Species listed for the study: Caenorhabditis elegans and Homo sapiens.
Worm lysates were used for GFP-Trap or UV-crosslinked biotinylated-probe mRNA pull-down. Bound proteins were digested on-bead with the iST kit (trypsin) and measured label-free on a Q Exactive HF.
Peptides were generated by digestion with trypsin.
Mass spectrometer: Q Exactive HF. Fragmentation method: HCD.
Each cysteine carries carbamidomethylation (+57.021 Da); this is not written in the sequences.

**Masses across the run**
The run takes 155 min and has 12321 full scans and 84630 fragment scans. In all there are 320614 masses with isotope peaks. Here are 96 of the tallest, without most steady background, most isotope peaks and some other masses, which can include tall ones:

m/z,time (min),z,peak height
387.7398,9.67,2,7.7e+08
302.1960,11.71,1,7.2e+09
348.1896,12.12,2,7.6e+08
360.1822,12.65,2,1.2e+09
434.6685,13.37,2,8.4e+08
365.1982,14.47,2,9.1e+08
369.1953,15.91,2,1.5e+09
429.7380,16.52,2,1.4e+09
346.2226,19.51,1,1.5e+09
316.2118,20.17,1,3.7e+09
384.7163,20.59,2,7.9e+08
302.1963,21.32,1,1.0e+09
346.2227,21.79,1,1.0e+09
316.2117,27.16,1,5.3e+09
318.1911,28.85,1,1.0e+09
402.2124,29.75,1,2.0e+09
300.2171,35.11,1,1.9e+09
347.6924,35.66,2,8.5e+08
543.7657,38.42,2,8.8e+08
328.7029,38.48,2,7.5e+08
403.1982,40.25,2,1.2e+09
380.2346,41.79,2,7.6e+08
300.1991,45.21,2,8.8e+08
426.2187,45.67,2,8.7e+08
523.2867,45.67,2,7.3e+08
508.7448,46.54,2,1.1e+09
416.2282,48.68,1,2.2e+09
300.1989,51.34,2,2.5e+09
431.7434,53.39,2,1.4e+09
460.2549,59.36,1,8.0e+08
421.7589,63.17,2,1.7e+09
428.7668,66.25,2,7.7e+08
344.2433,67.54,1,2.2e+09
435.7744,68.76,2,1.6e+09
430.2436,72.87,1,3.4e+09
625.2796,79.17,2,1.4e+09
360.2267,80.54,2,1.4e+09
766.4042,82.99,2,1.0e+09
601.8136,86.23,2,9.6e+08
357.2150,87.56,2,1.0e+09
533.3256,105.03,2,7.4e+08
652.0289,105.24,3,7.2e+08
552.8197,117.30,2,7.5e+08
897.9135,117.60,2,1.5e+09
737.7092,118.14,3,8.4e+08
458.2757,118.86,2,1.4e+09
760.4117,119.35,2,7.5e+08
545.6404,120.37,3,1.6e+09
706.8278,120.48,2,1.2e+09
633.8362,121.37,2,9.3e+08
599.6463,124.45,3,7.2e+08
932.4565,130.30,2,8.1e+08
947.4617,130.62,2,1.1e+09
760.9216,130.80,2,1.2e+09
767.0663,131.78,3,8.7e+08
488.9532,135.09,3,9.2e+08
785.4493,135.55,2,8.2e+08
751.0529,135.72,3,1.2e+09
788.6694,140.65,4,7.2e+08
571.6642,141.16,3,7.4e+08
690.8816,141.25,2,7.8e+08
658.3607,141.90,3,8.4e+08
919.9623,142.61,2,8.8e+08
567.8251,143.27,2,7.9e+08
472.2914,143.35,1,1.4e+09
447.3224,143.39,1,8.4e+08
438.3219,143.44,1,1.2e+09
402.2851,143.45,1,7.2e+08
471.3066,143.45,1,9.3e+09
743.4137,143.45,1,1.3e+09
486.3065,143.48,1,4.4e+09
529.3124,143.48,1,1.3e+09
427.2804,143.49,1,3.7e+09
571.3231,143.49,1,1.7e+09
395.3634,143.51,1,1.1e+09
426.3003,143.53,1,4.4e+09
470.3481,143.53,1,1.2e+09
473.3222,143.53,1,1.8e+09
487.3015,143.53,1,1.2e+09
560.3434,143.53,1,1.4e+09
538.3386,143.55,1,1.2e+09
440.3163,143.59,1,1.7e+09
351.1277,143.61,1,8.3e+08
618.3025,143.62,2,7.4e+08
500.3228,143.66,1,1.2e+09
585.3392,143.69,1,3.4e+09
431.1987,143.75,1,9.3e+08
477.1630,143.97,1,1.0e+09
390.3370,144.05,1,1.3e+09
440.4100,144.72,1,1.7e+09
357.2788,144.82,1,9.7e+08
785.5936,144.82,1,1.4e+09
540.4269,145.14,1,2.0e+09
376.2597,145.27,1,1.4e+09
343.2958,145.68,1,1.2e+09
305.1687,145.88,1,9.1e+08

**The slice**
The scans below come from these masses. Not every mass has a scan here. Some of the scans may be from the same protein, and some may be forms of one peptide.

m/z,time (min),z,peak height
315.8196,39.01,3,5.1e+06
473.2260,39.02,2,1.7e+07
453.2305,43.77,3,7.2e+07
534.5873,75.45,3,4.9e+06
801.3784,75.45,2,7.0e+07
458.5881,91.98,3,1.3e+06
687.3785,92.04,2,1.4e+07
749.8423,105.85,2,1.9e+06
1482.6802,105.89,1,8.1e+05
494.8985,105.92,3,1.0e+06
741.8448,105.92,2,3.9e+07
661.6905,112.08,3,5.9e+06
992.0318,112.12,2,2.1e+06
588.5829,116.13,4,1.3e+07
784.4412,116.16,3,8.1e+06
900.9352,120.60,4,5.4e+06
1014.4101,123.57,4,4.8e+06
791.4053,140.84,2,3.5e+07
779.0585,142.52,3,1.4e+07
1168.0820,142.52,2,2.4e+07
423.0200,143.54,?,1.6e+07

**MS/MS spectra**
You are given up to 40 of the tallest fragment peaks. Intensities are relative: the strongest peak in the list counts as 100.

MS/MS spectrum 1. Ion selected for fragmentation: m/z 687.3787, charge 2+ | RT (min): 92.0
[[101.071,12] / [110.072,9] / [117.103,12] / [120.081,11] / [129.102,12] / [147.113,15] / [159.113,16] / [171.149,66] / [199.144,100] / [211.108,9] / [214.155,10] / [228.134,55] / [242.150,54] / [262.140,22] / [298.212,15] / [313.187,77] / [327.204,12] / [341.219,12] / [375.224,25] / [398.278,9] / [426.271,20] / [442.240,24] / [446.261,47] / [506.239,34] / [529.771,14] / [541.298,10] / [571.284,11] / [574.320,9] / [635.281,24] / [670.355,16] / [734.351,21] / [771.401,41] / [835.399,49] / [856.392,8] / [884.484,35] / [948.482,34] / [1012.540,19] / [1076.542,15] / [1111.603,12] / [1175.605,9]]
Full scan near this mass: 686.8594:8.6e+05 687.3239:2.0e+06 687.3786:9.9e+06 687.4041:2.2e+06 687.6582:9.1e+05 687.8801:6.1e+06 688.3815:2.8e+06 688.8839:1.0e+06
Labelled peaks: b2 at 199.144; a2 at 171.149; y7 at 835.399; y7-CH4SO at 771.401; y8-CH4SO at 884.484; y4 at 506.239; y8 at 948.482; y5 at 635.281; y4-CH4SO at 442.240; y6 at 734.351; b4 at 426.271; y9-CH4SO at 1012.540; y6-CH4SO at 670.355; b3 at 298.212; y9 at 1076.542; y9-H2O(2+) at 529.771; immonium Q at 101.071; int VVQ at 327.204; y10-CH4SO at 1111.603; int VQL at 341.219; y5-CH4SO at 571.284; a4 at 398.278; y10 at 1175.605
Potential peptides:
- VVVQLTVEPM[Oxidation]SR (99%)
Source protein: Vitellogenin-2 (vit-2, P05690) (or a close relative)

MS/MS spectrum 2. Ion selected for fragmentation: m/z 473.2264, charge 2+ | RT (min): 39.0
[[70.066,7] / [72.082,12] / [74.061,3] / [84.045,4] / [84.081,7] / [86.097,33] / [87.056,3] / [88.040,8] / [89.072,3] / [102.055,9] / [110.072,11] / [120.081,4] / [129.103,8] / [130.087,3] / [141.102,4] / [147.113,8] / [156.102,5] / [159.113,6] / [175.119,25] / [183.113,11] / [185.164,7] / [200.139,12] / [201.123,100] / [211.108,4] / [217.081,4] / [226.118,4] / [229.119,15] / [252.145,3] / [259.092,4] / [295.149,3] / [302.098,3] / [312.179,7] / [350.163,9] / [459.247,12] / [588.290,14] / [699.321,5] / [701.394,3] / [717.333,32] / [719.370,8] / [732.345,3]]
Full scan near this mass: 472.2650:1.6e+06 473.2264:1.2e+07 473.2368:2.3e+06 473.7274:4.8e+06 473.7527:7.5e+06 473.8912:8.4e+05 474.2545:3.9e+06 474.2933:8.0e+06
Labelled peaks: a2 at 201.123; immonium L/I at 86.097; y5 at 717.333; y1 at 175.119; b2 at 229.119; y4 at 588.290; y3 at 459.247; immonium H at 110.072; immonium E at 102.055; y5-H2O(2+) at 350.163; a1 at 88.040; y2 at 312.179; y5-H2O at 699.321; immonium F at 120.081; immonium E-H2O at 84.045; int EE at 259.092; b2-H2O at 211.108; y2-NH3 at 295.149
Potential peptides:
- DIEEFHR (99%)
Source protein: Vitellogenin-2 (vit-2, P05690) (or a close relative)

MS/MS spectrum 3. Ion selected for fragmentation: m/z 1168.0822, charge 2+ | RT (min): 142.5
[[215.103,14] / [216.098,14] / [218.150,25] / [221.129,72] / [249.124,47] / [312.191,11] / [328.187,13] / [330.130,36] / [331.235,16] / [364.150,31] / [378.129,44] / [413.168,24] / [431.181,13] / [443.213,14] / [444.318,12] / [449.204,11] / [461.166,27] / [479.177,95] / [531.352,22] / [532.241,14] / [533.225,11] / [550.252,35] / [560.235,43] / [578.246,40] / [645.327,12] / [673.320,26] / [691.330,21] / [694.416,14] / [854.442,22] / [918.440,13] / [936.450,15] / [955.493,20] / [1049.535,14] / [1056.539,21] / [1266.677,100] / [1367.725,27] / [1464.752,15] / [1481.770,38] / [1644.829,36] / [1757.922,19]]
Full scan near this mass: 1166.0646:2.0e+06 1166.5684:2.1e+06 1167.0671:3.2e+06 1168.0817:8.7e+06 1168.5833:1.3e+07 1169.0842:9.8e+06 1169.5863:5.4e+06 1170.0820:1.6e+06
Labelled peaks: y11 at 1266.677; b4 at 479.177; a2 at 221.129; b2 at 249.124; int FDD at 378.129; b5-H2O at 560.235; b5 at 578.246; y13 at 1481.770; int DDV at 330.130; y14 at 1644.829; a5 at 550.252; b3 at 364.150; y12 at 1367.725; b4-H2O at 461.166; b6-H2O at 673.320; y2 at 218.150; y7 at 854.442; y5 at 531.352; b6 at 691.330; y9 at 1056.539; y8 at 955.493; y15 at 1757.922; y3 at 331.235; y13-NH3 at 1464.752; int DV at 215.103; y6 at 694.416; int DDVL at 443.213; int NT at 216.098; int DVL at 328.187; y4 at 444.318; int TPL at 312.191
Potential peptides:
- TFDDVLYNTPLTTCYSLIAK (99%)
Source protein: Vitellogenin-2 (vit-2, P05690) (or a close relative)

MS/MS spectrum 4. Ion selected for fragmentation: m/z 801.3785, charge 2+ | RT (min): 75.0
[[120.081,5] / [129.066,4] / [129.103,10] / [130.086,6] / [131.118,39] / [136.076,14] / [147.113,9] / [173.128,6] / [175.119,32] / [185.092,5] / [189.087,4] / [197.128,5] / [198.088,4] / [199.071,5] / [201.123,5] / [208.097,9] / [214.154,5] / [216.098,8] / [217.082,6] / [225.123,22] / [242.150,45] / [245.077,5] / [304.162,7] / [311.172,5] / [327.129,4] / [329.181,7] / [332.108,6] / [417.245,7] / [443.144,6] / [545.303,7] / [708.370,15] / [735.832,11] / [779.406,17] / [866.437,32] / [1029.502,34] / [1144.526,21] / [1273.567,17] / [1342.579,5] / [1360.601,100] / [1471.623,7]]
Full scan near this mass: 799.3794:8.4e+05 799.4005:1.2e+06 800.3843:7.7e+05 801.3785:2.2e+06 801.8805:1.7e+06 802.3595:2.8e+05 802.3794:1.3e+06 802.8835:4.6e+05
Labelled peaks: y11 at 1360.601; b2 at 242.150; y8 at 1029.502; y7 at 866.437; y1 at 175.119; b2-NH3 at 225.123; y9 at 1144.526; y10 at 1273.567; y6 at 779.406; y5 at 708.370; immonium Y at 136.076; y12-H2O(2+) at 735.832; int QS at 216.098; y2 at 304.162; b3 at 329.181; y12-NH3 at 1471.623; y4 at 545.303; y3 at 417.245; int SED at 332.108; int SE at 217.082; a2 at 214.154; int SE-H2O at 199.071; y11-H2O at 1342.579; b3-H2O at 311.172; int ED at 245.077; int QS-H2O at 198.088; int SE-CO at 189.087
Potential peptides:
- IQSEDYSAYQIER (99%)
Source protein: Vitellogenin-2 (vit-2, P05690)

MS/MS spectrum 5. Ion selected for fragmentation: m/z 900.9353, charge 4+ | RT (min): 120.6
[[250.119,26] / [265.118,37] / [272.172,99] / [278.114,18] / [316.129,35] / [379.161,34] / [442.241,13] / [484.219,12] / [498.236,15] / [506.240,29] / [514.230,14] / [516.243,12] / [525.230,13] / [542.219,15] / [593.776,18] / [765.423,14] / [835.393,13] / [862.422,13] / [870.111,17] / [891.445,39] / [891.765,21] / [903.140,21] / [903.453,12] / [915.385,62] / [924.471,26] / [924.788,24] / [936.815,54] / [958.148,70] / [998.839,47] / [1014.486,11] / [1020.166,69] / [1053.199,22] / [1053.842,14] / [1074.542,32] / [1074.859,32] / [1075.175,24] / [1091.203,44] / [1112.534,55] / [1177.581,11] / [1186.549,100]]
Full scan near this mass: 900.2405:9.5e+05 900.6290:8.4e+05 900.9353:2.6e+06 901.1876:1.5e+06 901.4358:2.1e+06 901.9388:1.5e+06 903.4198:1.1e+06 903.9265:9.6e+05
Labelled peaks: y25(3+) at 958.148; y26(3+) at 1020.166; y28(3+) at 1112.534; y23(3+) at 891.445; b2 at 265.118; b3 at 379.161; y27(3+) at 1074.542; y4 at 506.240; y24(3+) at 924.471; b4 at 542.219; a4 at 514.230; y13(2+) at 765.423; y22(3+) at 862.422; y7 at 835.393; y4-CH4SO at 442.241
Potential peptides:
- TYNYWTVSSRPENNENDRVVVQLTVEPM[Oxidation]SR selected as M+1 (20%)
- TYNYWTVSSRPENN[Deamidated]ENDRVVVQLTVEPM[Oxidation]SR (15%)
- TYNYWTVSSRPEN[Deamidated]NENDRVVVQLTVEPM[Oxidation]SR (15%)
- TYNYWTVSSRPENNEN[Deamidated]DRVVVQLTVEPM[Oxidation]SR (10%)
Source protein: Vitellogenin-2 (vit-2, P05690), if the peptide is right

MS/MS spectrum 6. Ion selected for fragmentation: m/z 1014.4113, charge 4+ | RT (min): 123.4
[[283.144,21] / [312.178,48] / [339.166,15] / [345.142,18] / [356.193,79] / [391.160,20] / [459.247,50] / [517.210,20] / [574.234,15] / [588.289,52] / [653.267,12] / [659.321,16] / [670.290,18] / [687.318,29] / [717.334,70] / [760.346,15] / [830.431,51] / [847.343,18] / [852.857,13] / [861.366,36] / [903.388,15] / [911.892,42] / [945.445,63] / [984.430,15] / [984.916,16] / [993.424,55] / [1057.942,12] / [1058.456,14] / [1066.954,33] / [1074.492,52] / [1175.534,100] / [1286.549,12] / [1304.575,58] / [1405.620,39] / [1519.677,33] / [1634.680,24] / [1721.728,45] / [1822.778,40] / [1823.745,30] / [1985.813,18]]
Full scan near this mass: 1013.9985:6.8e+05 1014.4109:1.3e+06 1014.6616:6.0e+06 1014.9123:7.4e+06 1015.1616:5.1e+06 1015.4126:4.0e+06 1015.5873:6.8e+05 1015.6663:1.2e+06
Relative to scan 2, the neutral mass is about 3109.18 Da heavier. Recurring here: that scan's y2, y3, y4 and y5.
Labelled peaks: y9 at 1175.534; y5 at 717.334; y7 at 945.445; y10 at 1304.575; y16(2+) at 993.424; y8 at 1074.492; y4 at 588.289; y3 at 459.247; y2 at 312.178; y14 at 1721.728; y15(2+) at 911.892; y15 at 1822.778; y11 at 1405.620; y14(2+) at 861.366; y17(2+) at 1066.954; y12 at 1519.677; b6 at 687.318; y13 at 1634.680; b4 at 517.210; int NEF at 391.160; b6-NH3 at 670.290; y16 at 1985.813; int TNE at 345.142; b7 at 847.343; a6 at 659.321; y16-NH3(2+) at 984.916; y12(2+) at 760.346; b3-H2O at 339.166; y15-NH3(2+) at 903.388; y16-H2O(2+) at 984.430; b5 at 574.234; y17-NH3(2+) at 1058.456; y14-NH3(2+) at 852.857; y17-H2O(2+) at 1057.942; y10-H2O at 1286.549
Potential peptides:
- N[Deamidated]QLCGLCGNNDDESTNEFYTSDNTETEDIEEFHR (65%)
- NQ[Deamidated]LCGLCGNNDDESTNEFYTSDNTETEDIEEFHR (25%)
Too few site-determining ions to place the modification firmly.
Source protein: Vitellogenin-2 (vit-2, P05690)

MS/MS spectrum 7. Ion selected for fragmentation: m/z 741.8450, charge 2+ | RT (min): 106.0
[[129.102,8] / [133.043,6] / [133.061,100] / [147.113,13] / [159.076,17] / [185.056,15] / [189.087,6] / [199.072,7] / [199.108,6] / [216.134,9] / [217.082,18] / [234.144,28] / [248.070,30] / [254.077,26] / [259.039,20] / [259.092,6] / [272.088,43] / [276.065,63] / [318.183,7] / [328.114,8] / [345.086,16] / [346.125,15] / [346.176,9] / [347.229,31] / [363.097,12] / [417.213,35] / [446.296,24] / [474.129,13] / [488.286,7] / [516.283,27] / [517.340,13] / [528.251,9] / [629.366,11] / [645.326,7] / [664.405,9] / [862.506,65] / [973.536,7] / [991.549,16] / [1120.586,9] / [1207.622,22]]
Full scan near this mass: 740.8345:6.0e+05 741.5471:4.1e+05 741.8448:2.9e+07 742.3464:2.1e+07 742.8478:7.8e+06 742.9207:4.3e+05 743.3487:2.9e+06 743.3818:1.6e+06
Labelled peaks: y8 at 862.506; b2 at 276.065; int PTFA at 417.213; y3 at 347.229; a2 at 248.070; y2 at 234.144; int PTFAV at 516.283; y4 at 446.296; y11 at 1207.622; int SE at 217.082; y9 at 991.549; b3-H2O at 345.086; int SEE at 346.125; y5 at 517.340; y1 at 147.113; b4-H2O at 474.129; b3 at 363.097; int PTFAVL at 629.366; y6 at 664.405; y10 at 1120.586; int PTF at 346.176; y2-H2O at 216.134; y1-H2O at 129.102; int SEE-H2O at 328.114; int SE-H2O at 199.072; int FAV at 318.183; y9-H2O at 973.536; int SE-CO at 189.087; int PT at 199.108; immonium C(cam) at 133.043; int EE at 259.092
Potential peptides:
- DCSEEPTFAVLSK (99%)
Source protein: Vitellogenin-2 (vit-2, P05690) (or a close relative)

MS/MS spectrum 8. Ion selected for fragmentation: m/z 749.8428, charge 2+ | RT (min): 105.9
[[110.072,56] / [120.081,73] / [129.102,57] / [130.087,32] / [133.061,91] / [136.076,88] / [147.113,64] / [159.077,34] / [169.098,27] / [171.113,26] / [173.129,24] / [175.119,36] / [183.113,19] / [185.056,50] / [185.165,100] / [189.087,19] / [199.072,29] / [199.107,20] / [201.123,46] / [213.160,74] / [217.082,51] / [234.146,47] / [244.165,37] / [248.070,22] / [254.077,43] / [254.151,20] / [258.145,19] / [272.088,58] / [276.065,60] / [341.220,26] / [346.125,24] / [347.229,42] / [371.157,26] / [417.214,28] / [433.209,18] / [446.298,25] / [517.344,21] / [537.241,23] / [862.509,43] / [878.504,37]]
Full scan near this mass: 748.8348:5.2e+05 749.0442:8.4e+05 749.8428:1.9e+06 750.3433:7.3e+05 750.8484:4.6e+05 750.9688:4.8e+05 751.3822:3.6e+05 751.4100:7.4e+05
Relative to scan 7, this peptide measures about 16.00 Da heavier. Shared peaks include that scan's b2, y1, y2, y3 and y4. Shifted by that mass: scan 7's y8 to 878.504.
Labelled peaks: immonium F at 120.081; y1 at 147.113; b2 at 276.065; y1-H2O at 129.102; y2 at 234.146; y3 at 347.229; y8 at 878.504; y1-NH3 at 130.087; y4 at 446.298; int SEE at 346.125; a2 at 248.070; int P[Oxidation]TFA at 433.209
Potential peptides:
- DCSEEP[Oxidation]TFAVLSK (65%)
Source protein: Vitellogenin-2 (vit-2, P05690) (or a close relative), if the peptide is right

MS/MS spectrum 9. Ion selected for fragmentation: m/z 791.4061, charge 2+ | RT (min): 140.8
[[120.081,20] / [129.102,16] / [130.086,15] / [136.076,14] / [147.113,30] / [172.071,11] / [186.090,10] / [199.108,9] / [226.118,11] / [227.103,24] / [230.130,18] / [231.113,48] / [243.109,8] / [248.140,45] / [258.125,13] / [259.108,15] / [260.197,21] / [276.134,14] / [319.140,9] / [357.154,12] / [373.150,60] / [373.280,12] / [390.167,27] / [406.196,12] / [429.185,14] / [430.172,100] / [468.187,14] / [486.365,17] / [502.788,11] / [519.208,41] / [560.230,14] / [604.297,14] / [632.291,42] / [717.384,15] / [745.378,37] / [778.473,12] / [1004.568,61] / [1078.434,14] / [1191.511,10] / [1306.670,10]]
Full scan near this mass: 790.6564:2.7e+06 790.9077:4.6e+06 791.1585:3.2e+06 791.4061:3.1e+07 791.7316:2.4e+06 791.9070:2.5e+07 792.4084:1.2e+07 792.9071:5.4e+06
Labelled peaks: b4-NH3 at 430.172; y8 at 1004.568; b3-NH3 at 373.150; a2 at 248.140; int PEYEL at 632.291; int PEYE at 519.208; int PEYELL at 745.378; y1 at 147.113; int PEY at 390.167; int PE at 227.103; y2 at 260.197; immonium F at 120.081; y4 at 486.365; y1-H2O at 129.102; y1-NH3 at 130.086; b2-NH3 at 259.108; b2 at 276.134; b5-H2O at 560.230; immonium Y at 136.076; b4-H2O at 429.185; b9-H2O at 1078.434; b2-H2O at 258.125; int YEL at 406.196; y6 at 778.473; y3 at 373.280; int NG at 172.071; y8(2+) at 502.788; b10-H2O at 1191.511; y11 at 1306.670; int FNG at 319.140; int PE-CO at 199.108
Potential peptides:
- QFNGMPEYELLIK (99%)
Source protein: Vitellogenin-2 (vit-2, P05690)

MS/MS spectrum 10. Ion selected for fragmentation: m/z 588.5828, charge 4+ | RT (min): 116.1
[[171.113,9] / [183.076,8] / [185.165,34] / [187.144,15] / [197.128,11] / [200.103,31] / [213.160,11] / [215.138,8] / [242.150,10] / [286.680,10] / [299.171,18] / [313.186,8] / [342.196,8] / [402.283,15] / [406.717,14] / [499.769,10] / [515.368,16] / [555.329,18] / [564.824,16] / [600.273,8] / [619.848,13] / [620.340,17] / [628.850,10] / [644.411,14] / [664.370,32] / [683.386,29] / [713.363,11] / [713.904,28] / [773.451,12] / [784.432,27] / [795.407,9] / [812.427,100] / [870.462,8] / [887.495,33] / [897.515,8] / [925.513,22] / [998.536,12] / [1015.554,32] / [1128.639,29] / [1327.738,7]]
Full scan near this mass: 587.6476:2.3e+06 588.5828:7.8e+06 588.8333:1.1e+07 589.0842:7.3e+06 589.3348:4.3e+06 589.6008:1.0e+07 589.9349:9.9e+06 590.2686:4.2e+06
Labelled peaks: b7 at 812.427; a2 at 185.165; y7 at 887.495; y8 at 1015.554; y11(2+) at 664.370; int AQ at 200.103; y9 at 1128.639; b6 at 683.386; y12(2+) at 713.904; a7 at 784.432; b8 at 925.513; b5 at 555.329; int VAQ at 299.171; y10-NH3(2+) at 620.340; y4 at 515.368; y9(2+) at 564.824; y3 at 402.283; b7(2+) at 406.717; y5 at 644.411; y10-H2O(2+) at 619.848; y6 at 773.451; y8-NH3 at 998.536; b2 at 213.160; int QL at 242.150; y10(2+) at 628.850; y8-NH3(2+) at 499.769; b7-NH3 at 795.407; int VA at 171.113; y7-NH3 at 870.462; b6(2+) at 342.196; a8 at 897.515; int AQL at 313.186; y11 at 1327.738
Potential peptides:
- VIRGEQEIVAQLQNEEIRVK (99%)
Source protein: Vitellogenin-2 (vit-2, P05690) (or a close relative)

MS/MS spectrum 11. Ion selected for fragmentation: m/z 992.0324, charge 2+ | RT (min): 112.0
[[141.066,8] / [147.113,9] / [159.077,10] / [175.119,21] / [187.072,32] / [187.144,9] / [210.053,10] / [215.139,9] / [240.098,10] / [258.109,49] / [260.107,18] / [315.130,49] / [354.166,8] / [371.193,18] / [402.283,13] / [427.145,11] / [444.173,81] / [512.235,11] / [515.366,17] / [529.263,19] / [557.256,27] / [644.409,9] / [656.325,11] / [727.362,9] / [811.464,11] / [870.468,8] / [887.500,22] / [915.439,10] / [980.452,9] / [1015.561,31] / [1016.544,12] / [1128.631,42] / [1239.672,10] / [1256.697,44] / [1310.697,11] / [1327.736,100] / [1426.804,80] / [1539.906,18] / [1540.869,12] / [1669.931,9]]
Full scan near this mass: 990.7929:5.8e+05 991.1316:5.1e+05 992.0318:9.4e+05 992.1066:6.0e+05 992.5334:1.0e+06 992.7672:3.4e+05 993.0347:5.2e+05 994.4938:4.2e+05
Compared with scan 10, the neutral mass is about 368.25 Da lighter. Shared peaks include that scan's y3, y4, y5, y7, y8, y9 and y11. Moved by the same mass: that scan's b5 to 187.072 (b2 here), b6 to 315.130 (b3 here), b7 to 444.173 (b4 here), b8 to 557.256 (b5 here).
Labelled peaks: y11 at 1327.736; b4 at 444.173; y12 at 1426.804; b3 at 315.130; int EQ at 258.109; y10 at 1256.697; y9 at 1128.631; b2 at 187.072; y8 at 1015.561; b5 at 557.256; y7 at 887.500; a5 at 529.263; int QEI at 371.193; y4 at 515.366; y3 at 402.283; b6 at 656.325; y11-NH3 at 1310.697; b4-NH3 at 427.145; y10-NH3 at 1239.672; a2 at 159.077; int EQ-H2O at 240.098; y1 at 147.113; y5 at 644.409; b7 at 727.362; y7-NH3 at 870.468
Potential peptides:
- GEQEIVAQLQNEEIRVK (99%)
Source protein: Vitellogenin-2 (vit-2, P05690) (or a close relative)

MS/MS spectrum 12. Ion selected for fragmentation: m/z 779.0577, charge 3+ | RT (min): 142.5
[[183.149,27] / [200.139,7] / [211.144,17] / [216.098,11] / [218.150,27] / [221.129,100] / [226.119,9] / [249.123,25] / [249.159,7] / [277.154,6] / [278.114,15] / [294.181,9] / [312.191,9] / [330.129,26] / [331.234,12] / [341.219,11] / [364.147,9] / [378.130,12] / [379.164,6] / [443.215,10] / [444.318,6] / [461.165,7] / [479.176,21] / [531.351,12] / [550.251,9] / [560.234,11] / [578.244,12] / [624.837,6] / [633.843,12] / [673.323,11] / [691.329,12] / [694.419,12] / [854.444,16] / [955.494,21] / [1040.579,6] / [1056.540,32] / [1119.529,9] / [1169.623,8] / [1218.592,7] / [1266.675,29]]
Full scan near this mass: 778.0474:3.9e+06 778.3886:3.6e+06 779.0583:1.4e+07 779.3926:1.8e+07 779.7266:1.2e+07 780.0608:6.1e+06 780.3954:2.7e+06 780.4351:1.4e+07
Same neutral mass as scan 3, at another charge and at about the same time. Recurring here: that scan's y3, y4, y5, y6, y7, y8, y9 and y11.
Labelled peaks: a2 at 221.129; y9 at 1056.540; y11 at 1266.675; y2 at 218.150; int PL-CO at 183.149; int DDV at 330.129; b2 at 249.123; b4 at 479.176; y8 at 955.494; int PL at 211.144; y7 at 854.444; int YN at 278.114; b5 at 578.244; y3 at 331.234; b6 at 691.329; y6 at 694.419; y11(2+) at 633.843; int FDD at 378.130; y5 at 531.351; int NT at 216.098; b6-H2O at 673.323; b5-H2O at 560.234; int DDVL at 443.215; int TPL at 312.191; b3 at 364.147; int TPL-H2O at 294.181; a5 at 550.251; y10 at 1169.623; y2-H2O at 200.139; b4-H2O at 461.165; int LY-CO at 249.159; y4 at 444.318; int LY at 277.154; y11-H2O(2+) at 624.837
Potential peptides:
- TFDDVLYNTPLTTCYSLIAK (99%)
Source protein: Vitellogenin-2 (vit-2, P05690) (or a close relative)

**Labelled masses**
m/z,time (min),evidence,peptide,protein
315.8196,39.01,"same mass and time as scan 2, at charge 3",DIEEFHR,vit-2 (or a close relative)
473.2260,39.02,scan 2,DIEEFHR,vit-2 (or a close relative)
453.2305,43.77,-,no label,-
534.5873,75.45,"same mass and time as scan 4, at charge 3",IQSEDYSAYQIER,vit-2
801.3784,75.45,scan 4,IQSEDYSAYQIER,vit-2
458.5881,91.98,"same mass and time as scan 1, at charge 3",VVVQLTVEPM[Oxidation]SR,vit-2 (or a close relative)
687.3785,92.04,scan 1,VVVQLTVEPM[Oxidation]SR,vit-2 (or a close relative)
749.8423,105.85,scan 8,DCSEEP[Oxidation]TFAVLSK (uncertain),"vit-2 (or a close relative), if the peptide is right"
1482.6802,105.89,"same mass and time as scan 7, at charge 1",DCSEEPTFAVLSK,vit-2 (or a close relative)
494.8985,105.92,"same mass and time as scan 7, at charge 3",DCSEEPTFAVLSK,vit-2 (or a close relative)
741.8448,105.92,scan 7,DCSEEPTFAVLSK,vit-2 (or a close relative)
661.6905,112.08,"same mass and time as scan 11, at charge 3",GEQEIVAQLQNEEIRVK,vit-2 (or a close relative)
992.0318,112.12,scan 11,GEQEIVAQLQNEEIRVK,vit-2 (or a close relative)
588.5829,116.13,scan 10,VIRGEQEIVAQLQNEEIRVK,vit-2 (or a close relative)
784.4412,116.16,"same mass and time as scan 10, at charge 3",VIRGEQEIVAQLQNEEIRVK,vit-2 (or a close relative)
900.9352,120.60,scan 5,TYNYWTVSSRPENNENDRVVVQLTVEPM[Oxidation]SR selected as M+1 (only a guess),"vit-2, if the peptide is right"
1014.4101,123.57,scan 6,N[Deamidated]QLCGLCGNNDDESTNEFYTSDNTETEDIEEFHR (site uncertain),vit-2
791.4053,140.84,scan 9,QFNGMPEYELLIK,vit-2
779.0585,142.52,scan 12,TFDDVLYNTPLTTCYSLIAK,vit-2 (or a close relative)
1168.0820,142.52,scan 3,TFDDVLYNTPLTTCYSLIAK,vit-2 (or a close relative)
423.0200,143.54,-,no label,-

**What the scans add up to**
- Scans 1, 2, 3, 4, 6, 7, 9, 10, 11 and 12: 9 peptides of Vitellogenin-2 (vit-2, P05690). These scans cover residues 1191-1203, 1253-1264, 1319-1351, 1364-1383, 1389-1401 and 1434-1467 of its 1613 residues. 6 of the peptides could also come from a close relative. Scans 5 and 8 may belong here too.